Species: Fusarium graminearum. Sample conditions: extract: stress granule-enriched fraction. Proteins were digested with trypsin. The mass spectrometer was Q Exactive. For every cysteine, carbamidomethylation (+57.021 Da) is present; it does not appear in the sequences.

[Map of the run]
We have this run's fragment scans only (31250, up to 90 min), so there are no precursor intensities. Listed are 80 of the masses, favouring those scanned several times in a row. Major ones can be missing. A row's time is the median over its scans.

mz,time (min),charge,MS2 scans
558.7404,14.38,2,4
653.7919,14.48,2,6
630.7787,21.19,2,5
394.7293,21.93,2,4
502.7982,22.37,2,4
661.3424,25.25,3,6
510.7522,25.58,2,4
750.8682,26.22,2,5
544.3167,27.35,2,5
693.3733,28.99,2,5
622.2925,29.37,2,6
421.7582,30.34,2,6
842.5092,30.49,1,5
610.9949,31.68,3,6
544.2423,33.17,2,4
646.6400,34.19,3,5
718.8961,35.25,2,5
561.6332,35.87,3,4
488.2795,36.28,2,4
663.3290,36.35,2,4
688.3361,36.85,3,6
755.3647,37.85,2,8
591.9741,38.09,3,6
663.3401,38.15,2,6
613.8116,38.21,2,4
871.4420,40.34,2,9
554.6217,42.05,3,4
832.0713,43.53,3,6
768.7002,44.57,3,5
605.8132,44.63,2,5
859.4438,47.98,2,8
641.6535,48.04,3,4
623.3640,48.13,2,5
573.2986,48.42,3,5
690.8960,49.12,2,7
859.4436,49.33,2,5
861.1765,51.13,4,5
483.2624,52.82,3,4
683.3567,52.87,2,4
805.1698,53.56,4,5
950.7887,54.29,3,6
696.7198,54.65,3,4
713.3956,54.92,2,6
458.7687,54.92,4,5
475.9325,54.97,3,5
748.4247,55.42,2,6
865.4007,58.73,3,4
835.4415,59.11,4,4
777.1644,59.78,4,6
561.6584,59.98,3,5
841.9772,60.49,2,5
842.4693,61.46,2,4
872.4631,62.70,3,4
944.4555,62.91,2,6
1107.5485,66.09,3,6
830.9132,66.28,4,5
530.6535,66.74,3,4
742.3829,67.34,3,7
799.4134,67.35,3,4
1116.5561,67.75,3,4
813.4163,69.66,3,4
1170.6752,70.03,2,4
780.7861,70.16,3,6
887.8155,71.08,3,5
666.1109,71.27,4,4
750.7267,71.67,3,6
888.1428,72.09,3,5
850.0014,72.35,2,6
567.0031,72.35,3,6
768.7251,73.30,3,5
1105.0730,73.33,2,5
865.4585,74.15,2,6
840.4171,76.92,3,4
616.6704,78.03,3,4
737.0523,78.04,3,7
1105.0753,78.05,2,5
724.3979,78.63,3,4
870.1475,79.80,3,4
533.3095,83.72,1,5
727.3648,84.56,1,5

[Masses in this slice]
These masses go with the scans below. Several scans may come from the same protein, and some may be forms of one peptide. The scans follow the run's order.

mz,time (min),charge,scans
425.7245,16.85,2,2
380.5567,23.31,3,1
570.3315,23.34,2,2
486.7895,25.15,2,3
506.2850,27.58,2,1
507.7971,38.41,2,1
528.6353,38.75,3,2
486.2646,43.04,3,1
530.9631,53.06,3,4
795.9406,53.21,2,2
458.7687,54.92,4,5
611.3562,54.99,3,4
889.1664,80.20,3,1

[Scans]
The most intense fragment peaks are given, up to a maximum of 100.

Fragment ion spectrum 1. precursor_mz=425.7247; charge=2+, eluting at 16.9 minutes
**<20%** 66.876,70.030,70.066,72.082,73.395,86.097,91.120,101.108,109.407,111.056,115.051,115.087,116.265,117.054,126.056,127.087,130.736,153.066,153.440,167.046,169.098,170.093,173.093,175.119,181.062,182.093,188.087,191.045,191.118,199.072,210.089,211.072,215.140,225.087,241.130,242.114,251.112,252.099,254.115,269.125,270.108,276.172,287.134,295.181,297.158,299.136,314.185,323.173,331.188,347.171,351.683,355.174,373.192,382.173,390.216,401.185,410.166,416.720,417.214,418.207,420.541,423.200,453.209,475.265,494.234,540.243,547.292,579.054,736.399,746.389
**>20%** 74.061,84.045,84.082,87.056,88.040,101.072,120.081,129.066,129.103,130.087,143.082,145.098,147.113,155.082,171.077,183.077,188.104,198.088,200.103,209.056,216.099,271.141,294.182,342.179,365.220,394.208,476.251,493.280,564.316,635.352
Leading candidate: NTAAQAFK
Estimated confidence: high
Source protein: 60S ribosomal protein L8 (FUG_LOCUS660, A0A2H3FLG9, Gibberella zeae)
What each peak is: 74.061 [imm(T)], 84.045 [imm(Q-NH3)], 84.082 [imm(K-NH3)], 87.056 [a1], 101.072 [imm(Q)], 101.108 [imm(K)], 115.087 [AA-CO internal], 120.081 [imm(F)], 129.103 [y1-H2O], 130.087 [y1-NH3], 143.082 [AA internal], 145.098 [TA-CO internal], 147.113 [y1], 155.082 [TA-H2O internal], 173.093 [TA internal], 188.104 [a2], 198.088 [b2-H2O], 199.072 [b2-NH3], 200.103 [AQ internal], 216.099 [b2], 269.125 [b3-H2O], 270.108 [b3-NH3], 271.141 [AAQ internal], 276.172 [y2-H2O], 287.134 [b3], 294.182 [y2], 342.179 [AAQA internal], 347.171 [QAF internal], 365.220 [y3], 416.720 [precursor-H2O²⁺], 417.214 [precursor-NH3²⁺], 418.207 [AQAF internal], 475.265 [y4-H2O], 476.251 [y4-NH3], 493.280 [y4], 540.243 [b6-NH3], 547.292 [y5-NH3], 564.316 [y5], 635.352 [y6], 736.399 [y7]

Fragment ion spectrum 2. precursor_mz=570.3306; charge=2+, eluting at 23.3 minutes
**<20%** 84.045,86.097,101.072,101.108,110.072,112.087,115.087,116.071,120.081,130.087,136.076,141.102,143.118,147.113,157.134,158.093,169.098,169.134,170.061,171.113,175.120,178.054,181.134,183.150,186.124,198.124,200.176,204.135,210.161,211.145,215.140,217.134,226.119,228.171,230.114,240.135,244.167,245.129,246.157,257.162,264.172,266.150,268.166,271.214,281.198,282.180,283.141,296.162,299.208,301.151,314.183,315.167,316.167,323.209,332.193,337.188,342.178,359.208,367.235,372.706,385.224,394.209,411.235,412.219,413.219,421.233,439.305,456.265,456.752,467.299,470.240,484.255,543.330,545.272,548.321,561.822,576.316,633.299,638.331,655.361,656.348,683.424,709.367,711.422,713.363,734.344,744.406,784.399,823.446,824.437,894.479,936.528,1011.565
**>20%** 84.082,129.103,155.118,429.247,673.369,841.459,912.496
Leading candidate: KVAPAPFPQGK
Estimated confidence: high
Source protein: 60S ribosomal protein L8 (FUG_LOCUS660, A0A2H3FLG9, Gibberella zeae)
What each peak is: 84.045 [imm(Q-NH3)], 84.082 [imm(K-NH3)], 101.072 [imm(Q)], 101.108 [a1], 120.081 [imm(F)], 129.103 [y1-H2O], 130.087 [y1-NH3], 141.102 [AP-CO internal], 143.118 [VA-CO internal], 147.113 [y1], 169.098 [AP internal], 171.113 [VA internal], 186.124 [y2-H2O], 198.124 [PQ-CO internal], 200.176 [a2], 204.135 [y2], 210.161 [b2-H2O], 211.145 [b2-NH3], 217.134 [PF-CO internal], 226.119 [PQ internal], 228.171 [b2], 240.135 [APA internal], 245.129 [PF internal], 266.150 [PAP internal], 268.166 [VAP internal], 271.214 [a3], 281.198 [b3-H2O], 282.180 [b3-NH3], 283.141 [PQG internal], 299.208 [b3], 314.183 [y3-H2O], 315.167 [y3-NH3], 316.167 [APF internal], 332.193 [y3], 337.188 [y6²⁺], 372.706 [y7²⁺], 411.235 [y4-H2O], 412.219 [y4-NH3], 413.219 [PAPF internal], 421.233 [y8²⁺], 429.247 [y4], 439.305 [a5], 456.752 [y9²⁺], 467.299 [b5], 470.240 [PFPQ internal], 561.822 [precursor-NH3²⁺], 576.316 [y5], 638.331 [PAPFPQ internal], 656.348 [y6-NH3], 673.369 [y6], 683.424 [a7], 711.422 [b7], 744.406 [y7], 824.437 [y8-NH3], 841.459 [y8], 912.496 [y9], 936.528 [b9], 1011.565 [y10]

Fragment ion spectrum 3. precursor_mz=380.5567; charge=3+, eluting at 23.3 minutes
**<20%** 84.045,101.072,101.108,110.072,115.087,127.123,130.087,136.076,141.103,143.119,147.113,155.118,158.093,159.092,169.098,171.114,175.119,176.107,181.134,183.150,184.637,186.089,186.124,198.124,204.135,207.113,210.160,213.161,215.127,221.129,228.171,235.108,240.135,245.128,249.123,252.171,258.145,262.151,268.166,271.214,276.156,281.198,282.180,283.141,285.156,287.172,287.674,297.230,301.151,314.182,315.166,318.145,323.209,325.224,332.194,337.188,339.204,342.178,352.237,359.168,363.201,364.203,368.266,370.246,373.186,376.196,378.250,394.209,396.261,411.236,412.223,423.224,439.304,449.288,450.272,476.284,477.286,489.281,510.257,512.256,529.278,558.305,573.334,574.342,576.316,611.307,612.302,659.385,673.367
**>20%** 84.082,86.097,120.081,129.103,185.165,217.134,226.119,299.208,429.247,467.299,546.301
The same neutral mass as scan 2, at another charge and at about the same time. Shared peaks include that scan's b5, y1, y2, y3, y4, y5, y6 and y6²⁺.
Leading candidate: KVAPAPFPQGK
Estimated confidence: high
Source protein: 60S ribosomal protein L8 (FUG_LOCUS660, A0A2H3FLG9, Gibberella zeae)
What each peak is: 84.045 [imm(Q-NH3)], 84.082 [imm(K-NH3)], 101.072 [imm(Q)], 101.108 [a1], 120.081 [imm(F)], 129.103 [y1-H2O], 130.087 [y1-NH3], 141.103 [b3-H2O²⁺], 147.113 [y1], 186.124 [y2-H2O], 204.135 [y2], 210.160 [b2-H2O], 215.127 [y4²⁺], 228.171 [b2], 240.135 [APA internal], 268.166 [VAP internal], 271.214 [a3], 281.198 [b3-H2O], 282.180 [b3-NH3], 283.141 [PQG internal], 299.208 [b3], 314.182 [y3-H2O], 315.166 [y3-NH3], 332.194 [y3], 337.188 [y6²⁺], 339.204 [VAPA internal], 368.266 [a4], 373.186 [FPQ internal], 378.250 [b4-H2O], 396.261 [b4], 411.236 [y4-H2O], 412.223 [y4-NH3], 429.247 [y4], 439.304 [a5], 449.288 [b5-H2O], 450.272 [b5-NH3], 467.299 [b5], 576.316 [y5], 673.367 [y6]

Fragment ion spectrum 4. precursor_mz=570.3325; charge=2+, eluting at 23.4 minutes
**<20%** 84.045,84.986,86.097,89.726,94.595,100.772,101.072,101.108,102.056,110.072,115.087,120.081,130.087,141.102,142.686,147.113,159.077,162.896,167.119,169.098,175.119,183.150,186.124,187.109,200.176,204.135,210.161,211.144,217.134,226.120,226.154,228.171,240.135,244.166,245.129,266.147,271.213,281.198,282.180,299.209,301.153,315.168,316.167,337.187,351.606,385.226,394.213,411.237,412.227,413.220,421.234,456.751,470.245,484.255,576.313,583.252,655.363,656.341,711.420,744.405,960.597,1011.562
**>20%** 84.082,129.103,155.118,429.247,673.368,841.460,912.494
Same neutral mass as scan 3, at another charge and at about the same time. Recurring here: scan 3's b2, b3, y1, y2, y4, y5, y6 and y6²⁺.
Leading candidate: KVAPAPFPQGK
Estimated confidence: high
Source protein: 60S ribosomal protein L8 (FUG_LOCUS660, A0A2H3FLG9, Gibberella zeae)
What each peak is: 84.045 [imm(Q-NH3)], 84.082 [imm(K-NH3)], 101.072 [imm(Q)], 101.108 [a1], 120.081 [imm(F)], 129.103 [y1-H2O], 130.087 [y1-NH3], 141.102 [AP-CO internal], 147.113 [y1], 169.098 [AP internal], 186.124 [y2-H2O], 187.109 [y2-NH3], 200.176 [a2], 204.135 [y2], 210.161 [b2-H2O], 211.144 [b2-NH3], 217.134 [PF-CO internal], 226.120 [PQ internal], 228.171 [b2], 240.135 [APA internal], 245.129 [PF internal], 271.213 [a3], 281.198 [b3-H2O], 282.180 [b3-NH3], 299.209 [b3], 315.168 [y3-NH3], 316.167 [APF internal], 337.187 [y6²⁺], 411.237 [y4-H2O], 413.220 [PAPF internal], 421.234 [y8²⁺], 429.247 [y4], 456.751 [y9²⁺], 576.313 [y5], 656.341 [y6-NH3], 673.368 [y6], 711.420 [b7], 744.405 [y7], 841.460 [y8], 912.494 [y9], 1011.562 [y10]

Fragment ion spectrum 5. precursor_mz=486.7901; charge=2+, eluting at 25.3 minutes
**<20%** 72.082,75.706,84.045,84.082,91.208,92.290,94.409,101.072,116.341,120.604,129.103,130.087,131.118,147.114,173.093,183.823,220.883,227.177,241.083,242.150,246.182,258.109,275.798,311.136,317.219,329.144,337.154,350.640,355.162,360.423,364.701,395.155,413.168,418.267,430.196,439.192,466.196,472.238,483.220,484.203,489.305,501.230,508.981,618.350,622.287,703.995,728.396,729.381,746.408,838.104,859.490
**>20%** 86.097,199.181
Leading candidate: LLQEATAVK
Estimated confidence: high
Source protein: 60S ribosomal protein L8 (FUG_LOCUS660, A0A2H3FLG9, Gibberella zeae)
What each peak is: 72.082 [imm(V)], 84.045 [imm(E-H2O)], 84.082 [imm(K-NH3)], 86.097 [imm(L/I)], 101.072 [imm(Q)], 129.103 [y1-H2O], 130.087 [y1-NH3], 147.114 [y1], 173.093 [AT internal], 199.181 [a2], 227.177 [b2], 242.150 [LQ internal], 246.182 [y2], 258.109 [QE internal], 311.136 [QEA-H2O internal], 317.219 [y3], 329.144 [QEA internal], 364.701 [y7-H2O²⁺], 418.267 [y4], 430.196 [QEAT internal], 489.305 [y5], 618.350 [y6], 728.396 [y7-H2O], 729.381 [y7-NH3], 746.408 [y7], 859.490 [y8]

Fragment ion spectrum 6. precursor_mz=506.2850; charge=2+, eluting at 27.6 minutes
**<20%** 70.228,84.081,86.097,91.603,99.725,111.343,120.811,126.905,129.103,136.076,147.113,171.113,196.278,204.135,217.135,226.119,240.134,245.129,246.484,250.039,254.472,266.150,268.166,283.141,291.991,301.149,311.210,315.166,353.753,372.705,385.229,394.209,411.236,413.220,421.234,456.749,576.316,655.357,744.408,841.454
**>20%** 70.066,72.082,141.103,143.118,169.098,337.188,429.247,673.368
Against scan 2, this peptide measures about 128.09 Da lighter. The peaks in common include scan 2's y5, y6, y6²⁺, y7, y7²⁺, y8, y8²⁺ and y9²⁺. Shifted by that mass: scan 2's b3 to 171.113 (b2 here).
Leading candidate: VAPAPFPQGK
Estimated confidence: high
Source protein: 60S ribosomal protein L8 (FUG_LOCUS660, A0A2H3FLG9, Gibberella zeae)
What each peak is: 70.066 [imm(P)], 72.082 [imm(V)], 84.081 [imm(K-NH3)], 129.103 [y1-H2O], 141.103 [AP-CO internal], 143.118 [a2], 147.113 [y1], 169.098 [AP internal], 171.113 [b2], 204.135 [y2], 217.135 [PF-CO internal], 226.119 [PQ internal], 240.134 [APA internal], 245.129 [PF internal], 266.150 [PAP internal], 268.166 [b3], 283.141 [PQG internal], 315.166 [y3-NH3], 337.188 [y6²⁺], 372.705 [y7²⁺], 411.236 [y4-H2O], 413.220 [PAPF internal], 421.234 [y8²⁺], 429.247 [y4], 456.749 [y9²⁺], 576.316 [y5], 673.368 [y6], 744.408 [y7], 841.454 [y8]

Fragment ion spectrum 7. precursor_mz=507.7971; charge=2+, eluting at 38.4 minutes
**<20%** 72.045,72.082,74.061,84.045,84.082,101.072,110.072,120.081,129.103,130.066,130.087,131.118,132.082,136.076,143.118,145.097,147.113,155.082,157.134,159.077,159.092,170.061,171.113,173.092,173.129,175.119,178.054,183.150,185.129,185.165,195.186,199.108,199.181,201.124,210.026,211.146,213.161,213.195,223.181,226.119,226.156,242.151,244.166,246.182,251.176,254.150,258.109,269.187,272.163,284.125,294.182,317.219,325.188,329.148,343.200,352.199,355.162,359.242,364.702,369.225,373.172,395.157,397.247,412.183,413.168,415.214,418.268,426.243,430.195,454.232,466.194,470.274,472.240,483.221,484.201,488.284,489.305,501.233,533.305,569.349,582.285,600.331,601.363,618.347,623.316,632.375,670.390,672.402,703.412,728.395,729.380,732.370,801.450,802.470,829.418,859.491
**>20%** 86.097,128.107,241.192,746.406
Relative to scan 5, this peptide measures about 42.01 Da heavier. The peaks in common include that scan's y1, y2, y3, y4, y5, y6, y7 and y8. Shifted by that mass: scan 5's b2 to 269.187.
Leading candidate: [Acetyl]-LLQEATAVK
Estimated confidence: fairly high
Source protein: 60S ribosomal protein L8 (FUG_LOCUS660, A0A2H3FLG9, Gibberella zeae)
What each peak is: 72.082 [imm(V)], 74.061 [imm(T)], 84.045 [imm(E-H2O)], 84.082 [imm(K-NH3)], 86.097 [imm(L/I)], 101.072 [imm(Q)], 128.107 [a1], 129.103 [y1-H2O], 130.087 [y1-NH3], 143.118 [AV-CO internal], 145.097 [AT-CO internal], 147.113 [y1], 155.082 [AT-H2O internal], 171.113 [AV internal], 173.092 [AT internal], 201.124 [y4-NH3²⁺], 241.192 [a2], 242.151 [LQ internal], 246.182 [y2], 251.176 [b2-H2O], 254.150 [TAV-H2O internal], 258.109 [QE internal], 269.187 [b2], 272.163 [TAV internal], 317.219 [y3], 329.148 [QEA internal], 343.200 [ATAV internal], 364.702 [y7-H2O²⁺], 373.172 [EATA internal], 397.247 [b3], 418.268 [y4], 430.195 [QEAT internal], 489.305 [y5], 600.331 [y6-H2O], 618.347 [y6], 728.395 [y7-H2O], 729.380 [y7-NH3], 746.406 [y7], 859.491 [y8]

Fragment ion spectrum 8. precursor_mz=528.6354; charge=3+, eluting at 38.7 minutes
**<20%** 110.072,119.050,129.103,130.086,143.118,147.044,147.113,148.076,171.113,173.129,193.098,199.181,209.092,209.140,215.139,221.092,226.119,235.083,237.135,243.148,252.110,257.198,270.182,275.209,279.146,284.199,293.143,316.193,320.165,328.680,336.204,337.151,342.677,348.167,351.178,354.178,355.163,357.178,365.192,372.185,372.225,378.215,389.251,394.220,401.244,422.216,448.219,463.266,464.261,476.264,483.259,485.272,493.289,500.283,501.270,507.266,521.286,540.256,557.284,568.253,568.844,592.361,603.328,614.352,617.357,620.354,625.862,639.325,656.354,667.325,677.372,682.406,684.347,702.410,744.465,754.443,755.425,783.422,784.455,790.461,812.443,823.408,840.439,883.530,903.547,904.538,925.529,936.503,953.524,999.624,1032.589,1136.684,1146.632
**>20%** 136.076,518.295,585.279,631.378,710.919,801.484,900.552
Leading candidate: YGLNHVVGLIENKK
Estimated confidence: high
Source protein: 60S ribosomal protein L8 (FUG_LOCUS660, A0A2H3FLG9, Gibberella zeae)
What each peak is: 110.072 [imm(H)], 129.103 [y1-H2O], 130.086 [y1-NH3], 136.076 [imm(Y)], 143.118 [GL-CO internal], 147.113 [y1], 171.113 [GL internal], 193.098 [a2], 209.140 [HV-CO internal], 221.092 [b2], 237.135 [HV internal], 243.148 [NK internal], 252.110 [NH internal], 257.198 [y2-H2O], 270.182 [VGL internal], 275.209 [y2], 284.199 [GLI internal], 293.143 [b5²⁺], 316.193 [y5²⁺], 336.204 [HVV internal], 342.677 [b6²⁺], 351.178 [NHV internal], 357.178 [IEN internal], 365.192 [LNH internal], 372.225 [y3-NH3], 389.251 [y3], 401.244 [y7²⁺], 422.216 [GLNH internal], 448.219 [b4], 464.261 [LNHV internal], 485.272 [IENK internal], 500.283 [y4-H2O], 501.270 [y4-NH3], 518.295 [y4], 557.284 [a5], 568.253 [b5-NH3], 568.844 [y10²⁺], 585.279 [b5], 614.352 [y5-NH3], 617.357 [y11-NH3²⁺], 625.862 [y11²⁺], 631.378 [y5], 656.354 [a6], 667.325 [b6-NH3], 682.406 [y12²⁺], 684.347 [b6], 702.410 [y13-NH3²⁺], 710.919 [y13²⁺], 744.465 [y6], 755.425 [a7], 783.422 [b7], 784.455 [y7-NH3], 801.484 [y7], 812.443 [a8], 823.408 [b8-NH3], 840.439 [b8], 883.530 [y8-NH3], 900.552 [y8], 925.529 [a9], 936.503 [b9-NH3], 953.524 [b9], 999.624 [y9], 1136.684 [y10]

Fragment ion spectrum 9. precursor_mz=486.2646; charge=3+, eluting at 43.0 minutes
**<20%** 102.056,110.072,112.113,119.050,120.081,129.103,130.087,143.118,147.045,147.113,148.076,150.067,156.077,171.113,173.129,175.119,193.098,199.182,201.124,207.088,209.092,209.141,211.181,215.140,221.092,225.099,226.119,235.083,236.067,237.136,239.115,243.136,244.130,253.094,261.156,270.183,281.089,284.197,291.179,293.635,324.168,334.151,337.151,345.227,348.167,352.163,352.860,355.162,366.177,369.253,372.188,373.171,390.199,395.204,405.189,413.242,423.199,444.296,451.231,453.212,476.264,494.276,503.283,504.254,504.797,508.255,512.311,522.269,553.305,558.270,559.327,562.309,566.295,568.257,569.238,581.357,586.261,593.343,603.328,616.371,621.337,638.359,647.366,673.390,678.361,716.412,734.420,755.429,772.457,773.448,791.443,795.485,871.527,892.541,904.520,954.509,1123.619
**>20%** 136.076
Against scan 8, the neutral mass is about 127.11 Da lighter. Recurring here: that scan's b2 and y1. Shifted by that mass, divided by the ion's charge: that scan's y11²⁺ to 562.309 (y10²⁺ here), y13²⁺ to 647.366 (y12²⁺ here).
Leading candidate: YGLN[Deamidated]HVVGLIENK
Estimated confidence: high
Source protein: 60S ribosomal protein L8 (FUG_LOCUS660, A0A2H3FLG9, Gibberella zeae)
What each peak is: 102.056 [imm(E)], 110.072 [imm(H)], 129.103 [y1-H2O], 130.087 [y1-NH3], 136.076 [imm(Y)], 143.118 [GL-CO internal], 147.113 [y1], 171.113 [GL internal], 193.098 [a2], 209.141 [HV-CO internal], 215.140 [IE-CO internal], 221.092 [b2], 225.099 [N[Deamidated]H-CO internal], 237.136 [HV internal], 243.136 [IE internal], 244.130 [y2-NH3], 253.094 [N[Deamidated]H internal], 261.156 [y2], 270.183 [VGL internal], 284.197 [GLI internal], 293.635 [b5²⁺], 352.163 [N[Deamidated]HV internal], 366.177 [LN[Deamidated]H internal], 369.253 [VVGL internal], 372.188 [y3-H2O], 373.171 [y3-NH3], 390.199 [y3], 413.242 [GLIE internal], 423.199 [GLN[Deamidated]H internal], 451.231 [N[Deamidated]HVV internal], 503.283 [y4], 504.797 [y9²⁺], 553.305 [y10-H2O²⁺], 558.270 [a5], 562.309 [y10²⁺], 568.257 [b5-H2O], 569.238 [b5-NH3], 586.261 [b5], 616.371 [y5], 638.359 [y12-H2O²⁺], 647.366 [y12²⁺], 673.390 [y6], 755.429 [y7-NH3], 772.457 [y7], 871.527 [y8], 954.509 [b9], 1123.619 [y10]

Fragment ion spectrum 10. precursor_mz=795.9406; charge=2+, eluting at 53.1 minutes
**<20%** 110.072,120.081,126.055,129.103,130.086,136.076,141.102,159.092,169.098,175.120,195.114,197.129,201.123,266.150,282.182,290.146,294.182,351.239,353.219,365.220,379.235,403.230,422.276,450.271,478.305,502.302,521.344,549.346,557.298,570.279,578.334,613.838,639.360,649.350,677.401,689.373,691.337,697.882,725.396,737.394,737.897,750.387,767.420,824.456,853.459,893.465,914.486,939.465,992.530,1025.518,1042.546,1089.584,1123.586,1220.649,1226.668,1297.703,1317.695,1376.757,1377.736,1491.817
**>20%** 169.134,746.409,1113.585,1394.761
Leading candidate: VPPALAQFQHVLDR
Estimated confidence: high
Source protein: 60S ribosomal protein L8 (FUG_LOCUS660, A0A2H3FLG9, Gibberella zeae)
What each peak is: 110.072 [imm(H)], 120.081 [imm(F)], 141.102 [PA-CO internal], 169.098 [PA internal], 169.134 [a2], 175.120 [y1], 195.114 [PP internal], 197.129 [b2], 266.150 [PPA internal], 282.182 [PAL internal], 290.146 [y2], 294.182 [b3], 353.219 [PALA internal], 365.220 [b4], 379.235 [PPAL internal], 403.230 [y3], 450.271 [PPALA internal], 478.305 [b5], 502.302 [y4], 521.344 [a6], 549.346 [b6], 557.298 [y9²⁺], 578.334 [PPALAQ internal], 613.838 [y10²⁺], 639.360 [y5], 649.350 [y11²⁺], 677.401 [b7], 689.373 [y12-NH3²⁺], 697.882 [y12²⁺], 737.897 [y13-NH3²⁺], 746.409 [y13²⁺], 750.387 [y6-NH3], 767.420 [y6], 914.486 [y7], 1025.518 [y8-NH3], 1042.546 [y8], 1089.584 [b10], 1113.585 [y9], 1226.668 [y10], 1297.703 [y11], 1376.757 [y12-H2O], 1377.736 [y12-NH3], 1394.761 [y12], 1491.817 [y13]

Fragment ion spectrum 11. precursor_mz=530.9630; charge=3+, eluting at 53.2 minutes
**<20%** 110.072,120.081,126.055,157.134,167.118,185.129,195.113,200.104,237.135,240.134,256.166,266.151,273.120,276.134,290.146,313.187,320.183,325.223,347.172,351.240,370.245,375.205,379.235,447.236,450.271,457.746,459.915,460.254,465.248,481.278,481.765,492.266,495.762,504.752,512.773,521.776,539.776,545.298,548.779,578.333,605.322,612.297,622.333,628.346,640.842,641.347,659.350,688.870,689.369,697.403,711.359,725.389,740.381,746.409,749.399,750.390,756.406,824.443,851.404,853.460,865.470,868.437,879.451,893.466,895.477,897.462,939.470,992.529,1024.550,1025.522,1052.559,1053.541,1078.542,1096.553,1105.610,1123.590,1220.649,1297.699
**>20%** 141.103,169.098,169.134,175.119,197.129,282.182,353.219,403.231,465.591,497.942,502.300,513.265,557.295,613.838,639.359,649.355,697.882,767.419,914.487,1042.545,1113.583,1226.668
Same neutral mass as scan 10, at another charge and at about the same time. Recurring here: scan 10's y9, y9²⁺, y10, y10²⁺, y11, y11²⁺, y12²⁺ and y13²⁺.
Leading candidate: VPPALAQFQHVLDR
Estimated confidence: high
Source protein: 60S ribosomal protein L8 (FUG_LOCUS660, A0A2H3FLG9, Gibberella zeae)
What each peak is: 110.072 [imm(H)], 120.081 [imm(F)], 141.103 [PA-CO internal], 157.134 [AL-CO internal], 167.118 [PP-CO internal], 169.098 [PA internal], 169.134 [a2], 175.119 [y1], 185.129 [AL internal], 195.113 [PP internal], 197.129 [b2], 200.104 [AQ internal], 237.135 [HV internal], 256.166 [ALA internal], 266.151 [PPA internal], 273.120 [y2-NH3], 276.134 [QF internal], 282.182 [PAL internal], 290.146 [y2], 313.187 [LAQ internal], 320.183 [y5²⁺], 347.172 [AQF internal], 353.219 [PALA internal], 375.205 [y6-H2O²⁺], 379.235 [PPAL internal], 403.231 [y3], 450.271 [PPALA internal], 457.746 [y7²⁺], 460.254 [LAQF internal], 465.248 [HVLD internal], 465.591 [y12³⁺], 481.278 [PALAQ internal], 497.942 [y13³⁺], 502.300 [y4], 512.773 [y8-H2O²⁺], 513.265 [y8-NH3²⁺], 521.776 [y8²⁺], 545.298 [b10²⁺], 548.779 [y9-NH3²⁺], 557.295 [y9²⁺], 578.333 [PPALAQ internal], 605.322 [y10-NH3²⁺], 613.838 [y10²⁺], 622.333 [y5-NH3], 628.346 [PALAQF internal], 639.359 [y5], 640.842 [y11-NH3²⁺], 641.347 [y11-NH3²⁺+i], 649.355 [y11²⁺], 688.870 [y12-H2O²⁺], 689.369 [y12-NH3²⁺], 697.882 [y12²⁺], 746.409 [y13²⁺], 750.390 [y6-NH3], 767.419 [y6], 897.462 [y7-NH3], 914.487 [y7], 1025.522 [y8-NH3], 1042.545 [y8], 1096.553 [y9-NH3], 1113.583 [y9], 1226.668 [y10], 1297.699 [y11]

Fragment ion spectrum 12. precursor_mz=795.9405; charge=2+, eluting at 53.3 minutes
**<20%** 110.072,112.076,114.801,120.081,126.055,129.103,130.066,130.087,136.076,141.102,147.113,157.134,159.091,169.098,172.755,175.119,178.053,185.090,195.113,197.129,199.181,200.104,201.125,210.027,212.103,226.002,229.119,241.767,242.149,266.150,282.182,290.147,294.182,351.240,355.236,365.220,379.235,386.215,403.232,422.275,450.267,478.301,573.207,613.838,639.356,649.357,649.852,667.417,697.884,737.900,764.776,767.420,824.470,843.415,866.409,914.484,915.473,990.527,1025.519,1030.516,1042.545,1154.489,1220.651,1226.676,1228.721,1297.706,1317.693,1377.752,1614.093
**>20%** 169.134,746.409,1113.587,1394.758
The same precursor as scan 10 and at about the same time. Shared peaks include that scan's y9, y10, y10²⁺, y11, y11²⁺, y12, y12²⁺ and y13²⁺.
Leading candidate: VPPALAQFQHVLDR
Estimated confidence: high
Source protein: 60S ribosomal protein L8 (FUG_LOCUS660, A0A2H3FLG9, Gibberella zeae)
What each peak is: 110.072 [imm(H)], 120.081 [imm(F)], 141.102 [PA-CO internal], 169.098 [PA internal], 169.134 [a2], 175.119 [y1], 195.113 [PP internal], 197.129 [b2], 200.104 [AQ internal], 201.125 [LD-CO internal], 229.119 [LD internal], 266.150 [PPA internal], 282.182 [PAL internal], 290.147 [y2], 294.182 [b3], 365.220 [b4], 379.235 [PPAL internal], 403.232 [y3], 478.301 [b5], 613.838 [y10²⁺], 639.356 [y5], 649.357 [y11²⁺], 697.884 [y12²⁺], 737.900 [y13-NH3²⁺], 746.409 [y13²⁺], 767.420 [y6], 824.470 [b8], 914.484 [y7], 1025.519 [y8-NH3], 1042.545 [y8], 1113.587 [y9], 1226.676 [y10], 1297.706 [y11], 1394.758 [y12]

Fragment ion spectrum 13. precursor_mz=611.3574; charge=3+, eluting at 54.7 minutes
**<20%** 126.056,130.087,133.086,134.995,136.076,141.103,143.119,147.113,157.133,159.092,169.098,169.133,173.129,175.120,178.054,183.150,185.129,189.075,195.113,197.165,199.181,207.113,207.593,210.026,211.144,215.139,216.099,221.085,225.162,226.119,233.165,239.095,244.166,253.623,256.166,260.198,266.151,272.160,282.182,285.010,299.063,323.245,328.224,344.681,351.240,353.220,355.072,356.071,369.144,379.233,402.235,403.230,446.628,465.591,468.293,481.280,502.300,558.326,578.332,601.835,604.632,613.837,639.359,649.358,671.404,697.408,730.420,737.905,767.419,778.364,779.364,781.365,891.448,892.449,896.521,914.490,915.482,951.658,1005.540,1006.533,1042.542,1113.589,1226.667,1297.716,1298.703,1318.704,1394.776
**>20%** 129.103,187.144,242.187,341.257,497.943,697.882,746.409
Relative to scan 11, this peptide measures about 241.18 Da heavier. Shared peaks include that scan's y9, y10, y10²⁺, y11, y11²⁺, y12²⁺, y13²⁺ and y13³⁺.
Leading candidate: LKVPPALAQFQHVLDR
Estimated confidence: high
Source protein: 60S ribosomal protein L8 (FUG_LOCUS660, A0A2H3FLG9, Gibberella zeae)
What each peak is: 141.103 [PA-CO internal], 157.133 [AL-CO internal], 169.098 [PA internal], 175.120 [y1], 185.129 [AL internal], 195.113 [PP internal], 211.144 [b4-NH3²⁺], 225.162 [b2-NH3], 242.187 [b2], 256.166 [ALA internal], 266.151 [PPA internal], 282.182 [PAL internal], 323.245 [b3-H2O], 341.257 [b3], 351.240 [b7-H2O²⁺], 353.220 [PALA internal], 379.233 [PPAL internal], 403.230 [y3], 481.280 [PALAQ internal], 497.943 [y13³⁺], 502.300 [y4], 578.332 [PPALAQ internal], 613.837 [y10²⁺], 639.359 [y5], 649.358 [y11²⁺], 697.882 [y12²⁺], 737.905 [y13-NH3²⁺], 746.409 [y13²⁺], 767.419 [y6], 914.490 [y7], 1042.542 [y8], 1113.589 [y9], 1226.667 [y10], 1297.716 [y11]

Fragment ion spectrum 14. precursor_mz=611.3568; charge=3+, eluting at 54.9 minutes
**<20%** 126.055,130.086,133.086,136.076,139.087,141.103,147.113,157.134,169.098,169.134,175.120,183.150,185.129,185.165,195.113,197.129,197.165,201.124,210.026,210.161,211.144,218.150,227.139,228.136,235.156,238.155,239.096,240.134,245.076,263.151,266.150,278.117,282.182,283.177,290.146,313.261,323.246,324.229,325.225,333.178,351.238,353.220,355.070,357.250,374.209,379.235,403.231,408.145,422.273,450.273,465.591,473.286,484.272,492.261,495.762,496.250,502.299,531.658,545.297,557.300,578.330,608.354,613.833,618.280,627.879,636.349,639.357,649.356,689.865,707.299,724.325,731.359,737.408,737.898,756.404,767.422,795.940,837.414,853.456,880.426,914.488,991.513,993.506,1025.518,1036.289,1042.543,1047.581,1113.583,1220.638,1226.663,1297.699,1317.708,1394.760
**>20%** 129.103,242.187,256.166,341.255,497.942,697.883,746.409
The same precursor as scan 13 and at about the same time. Recurring here: scan 13's y9, y10, y10²⁺, y11, y11²⁺, y12²⁺, y13²⁺ and y13³⁺.
Leading candidate: LKVPPALAQFQHVLDR
Estimated confidence: high
Source protein: 60S ribosomal protein L8 (FUG_LOCUS660, A0A2H3FLG9, Gibberella zeae)
What each peak is: 141.103 [PA-CO internal], 157.134 [AL-CO internal], 169.098 [PA internal], 169.134 [VP-CO internal], 175.120 [y1], 185.129 [AL internal], 195.113 [PP internal], 197.129 [VP internal], 211.144 [b4-NH3²⁺], 242.187 [b2], 256.166 [ALA internal], 266.150 [PPA internal], 282.182 [PAL internal], 290.146 [y2], 313.261 [a3], 323.246 [b3-H2O], 324.229 [b3-NH3], 325.225 [KVP internal], 341.255 [b3], 351.238 [b7-H2O²⁺], 353.220 [PALA internal], 379.235 [PPAL internal], 403.231 [y3], 450.273 [PPALA internal], 497.942 [y13³⁺], 502.299 [y4], 557.300 [y9²⁺], 578.330 [PPALAQ internal], 613.833 [y10²⁺], 639.357 [y5], 649.356 [y11²⁺], 697.883 [y12²⁺], 737.408 [y13-H2O²⁺], 737.898 [y13-NH3²⁺], 746.409 [y13²⁺], 767.422 [y6], 795.940 [y14²⁺], 914.488 [y7], 1025.518 [y8-NH3], 1042.543 [y8], 1113.583 [y9], 1226.663 [y10], 1297.699 [y11], 1394.760 [y12]

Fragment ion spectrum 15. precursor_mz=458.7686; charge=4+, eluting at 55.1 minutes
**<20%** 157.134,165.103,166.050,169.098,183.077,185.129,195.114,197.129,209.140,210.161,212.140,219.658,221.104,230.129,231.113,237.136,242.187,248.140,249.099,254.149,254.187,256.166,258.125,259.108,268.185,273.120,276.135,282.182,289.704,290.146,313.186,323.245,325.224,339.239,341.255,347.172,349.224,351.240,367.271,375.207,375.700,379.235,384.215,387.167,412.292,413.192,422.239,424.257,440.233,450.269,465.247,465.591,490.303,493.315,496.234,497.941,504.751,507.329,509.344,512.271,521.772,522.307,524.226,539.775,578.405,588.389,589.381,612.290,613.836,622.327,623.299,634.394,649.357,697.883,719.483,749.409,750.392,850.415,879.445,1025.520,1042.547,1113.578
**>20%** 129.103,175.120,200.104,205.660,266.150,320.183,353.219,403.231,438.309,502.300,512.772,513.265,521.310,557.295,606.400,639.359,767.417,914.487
The same neutral mass as scan 14, in a different charge state and at about the same time. Recurring here: scan 14's y7, y8, y9, y9²⁺, y10²⁺, y11²⁺, y12²⁺ and y13³⁺.
Leading candidate: LKVPPALAQFQHVLDR
Estimated confidence: high
Source protein: 60S ribosomal protein L8 (FUG_LOCUS660, A0A2H3FLG9, Gibberella zeae)
What each peak is: 157.134 [AL-CO internal], 169.098 [PA internal], 175.120 [y1], 185.129 [AL internal], 195.114 [PP internal], 197.129 [VP internal], 200.104 [AQ internal], 209.140 [HV-CO internal], 219.658 [b4²⁺], 237.136 [HV internal], 242.187 [b2], 248.140 [QF-CO internal], 256.166 [ALA internal], 266.150 [PPA internal], 268.185 [b5²⁺], 273.120 [y2-NH3], 276.135 [QF internal], 282.182 [PAL internal], 290.146 [y2], 313.186 [LAQ internal], 320.183 [y5²⁺], 323.245 [b3-H2O], 325.224 [KVP internal], 341.255 [b3], 347.172 [AQF internal], 351.240 [b7-H2O²⁺], 353.219 [PALA internal], 375.207 [y6-H2O²⁺], 375.700 [y6-NH3²⁺], 379.235 [PPAL internal], 384.215 [y6²⁺], 403.231 [y3], 413.192 [FQH internal], 438.309 [b4], 450.269 [PPALA internal], 465.247 [HVLD internal], 465.591 [y12³⁺], 497.941 [y13³⁺], 502.300 [y4], 512.772 [y8-H2O²⁺], 513.265 [y8-NH3²⁺], 521.772 [y8²⁺], 557.295 [y9²⁺], 578.405 [a6], 588.389 [b6-H2O], 606.400 [b6], 613.836 [y10²⁺], 622.327 [y5-NH3], 639.359 [y5], 649.357 [y11²⁺], 697.883 [y12²⁺], 719.483 [b7], 749.409 [y6-H2O], 750.392 [y6-NH3], 767.417 [y6], 914.487 [y7], 1025.520 [y8-NH3], 1042.547 [y8], 1113.578 [y9]

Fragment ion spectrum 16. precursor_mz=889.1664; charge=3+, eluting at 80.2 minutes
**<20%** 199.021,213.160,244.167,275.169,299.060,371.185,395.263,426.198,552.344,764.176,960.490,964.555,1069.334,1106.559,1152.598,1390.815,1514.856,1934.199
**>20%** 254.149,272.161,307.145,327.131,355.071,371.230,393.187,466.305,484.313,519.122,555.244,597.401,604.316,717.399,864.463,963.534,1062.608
Leading candidate: ASLVLIPNDVEPIELVVFLPSLCK
Estimated confidence: fairly high
Source protein: 60S ribosomal protein L8 (FUG_LOCUS660, A0A2H3FLG9, Gibberella zeae)
What each peak is: 213.160 [LV internal], 244.167 [a3], 254.149 [b3-H2O], 272.161 [b3], 307.145 [y2], 327.131 [PND internal], 371.230 [b4], 426.198 [PNDV internal], 466.305 [b5-H2O], 484.313 [b5], 552.344 [PIELV internal], 555.244 [PNDVE internal], 597.401 [b6], 604.316 [y5], 717.399 [y6], 864.463 [y7], 963.534 [y8], 1062.608 [y9], 1514.856 [y13]

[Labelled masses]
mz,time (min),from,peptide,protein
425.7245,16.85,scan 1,NTAAQAFK,60S ribosomal protein L8 (A0A2H3FLG9)
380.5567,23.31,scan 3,KVAPAPFPQGK,60S ribosomal protein L8 (A0A2H3FLG9)
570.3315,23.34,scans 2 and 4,KVAPAPFPQGK,60S ribosomal protein L8 (A0A2H3FLG9)
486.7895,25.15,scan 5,LLQEATAVK,60S ribosomal protein L8 (A0A2H3FLG9)
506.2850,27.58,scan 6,VAPAPFPQGK,60S ribosomal protein L8 (A0A2H3FLG9)
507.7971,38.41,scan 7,[Acetyl]-LLQEATAVK,60S ribosomal protein L8 (A0A2H3FLG9)
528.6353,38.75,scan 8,YGLNHVVGLIENKK,60S ribosomal protein L8 (A0A2H3FLG9)
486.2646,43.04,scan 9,YGLN[Deamidated]HVVGLIENK,60S ribosomal protein L8 (A0A2H3FLG9)
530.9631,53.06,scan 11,VPPALAQFQHVLDR,60S ribosomal protein L8 (A0A2H3FLG9)
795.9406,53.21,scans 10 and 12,VPPALAQFQHVLDR,60S ribosomal protein L8 (A0A2H3FLG9)
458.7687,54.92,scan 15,LKVPPALAQFQHVLDR,60S ribosomal protein L8 (A0A2H3FLG9)
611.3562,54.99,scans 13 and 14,LKVPPALAQFQHVLDR,60S ribosomal protein L8 (A0A2H3FLG9)
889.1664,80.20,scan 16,ASLVLIPNDVEPIELVVFLPSLCK,60S ribosomal protein L8 (A0A2H3FLG9)

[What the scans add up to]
- Scans 1, 2, 3, 4, 5, 6, 7, 8, 9, 10, 11, 12, 13, 14, 15 and 16: 9 peptides of 60S ribosomal protein L8 (FUG_LOCUS660, A0A2H3FLG9, Gibberella zeae). These scans cover residues 9-19, 72-95, 112-120 and 137-174 of its 262 residues.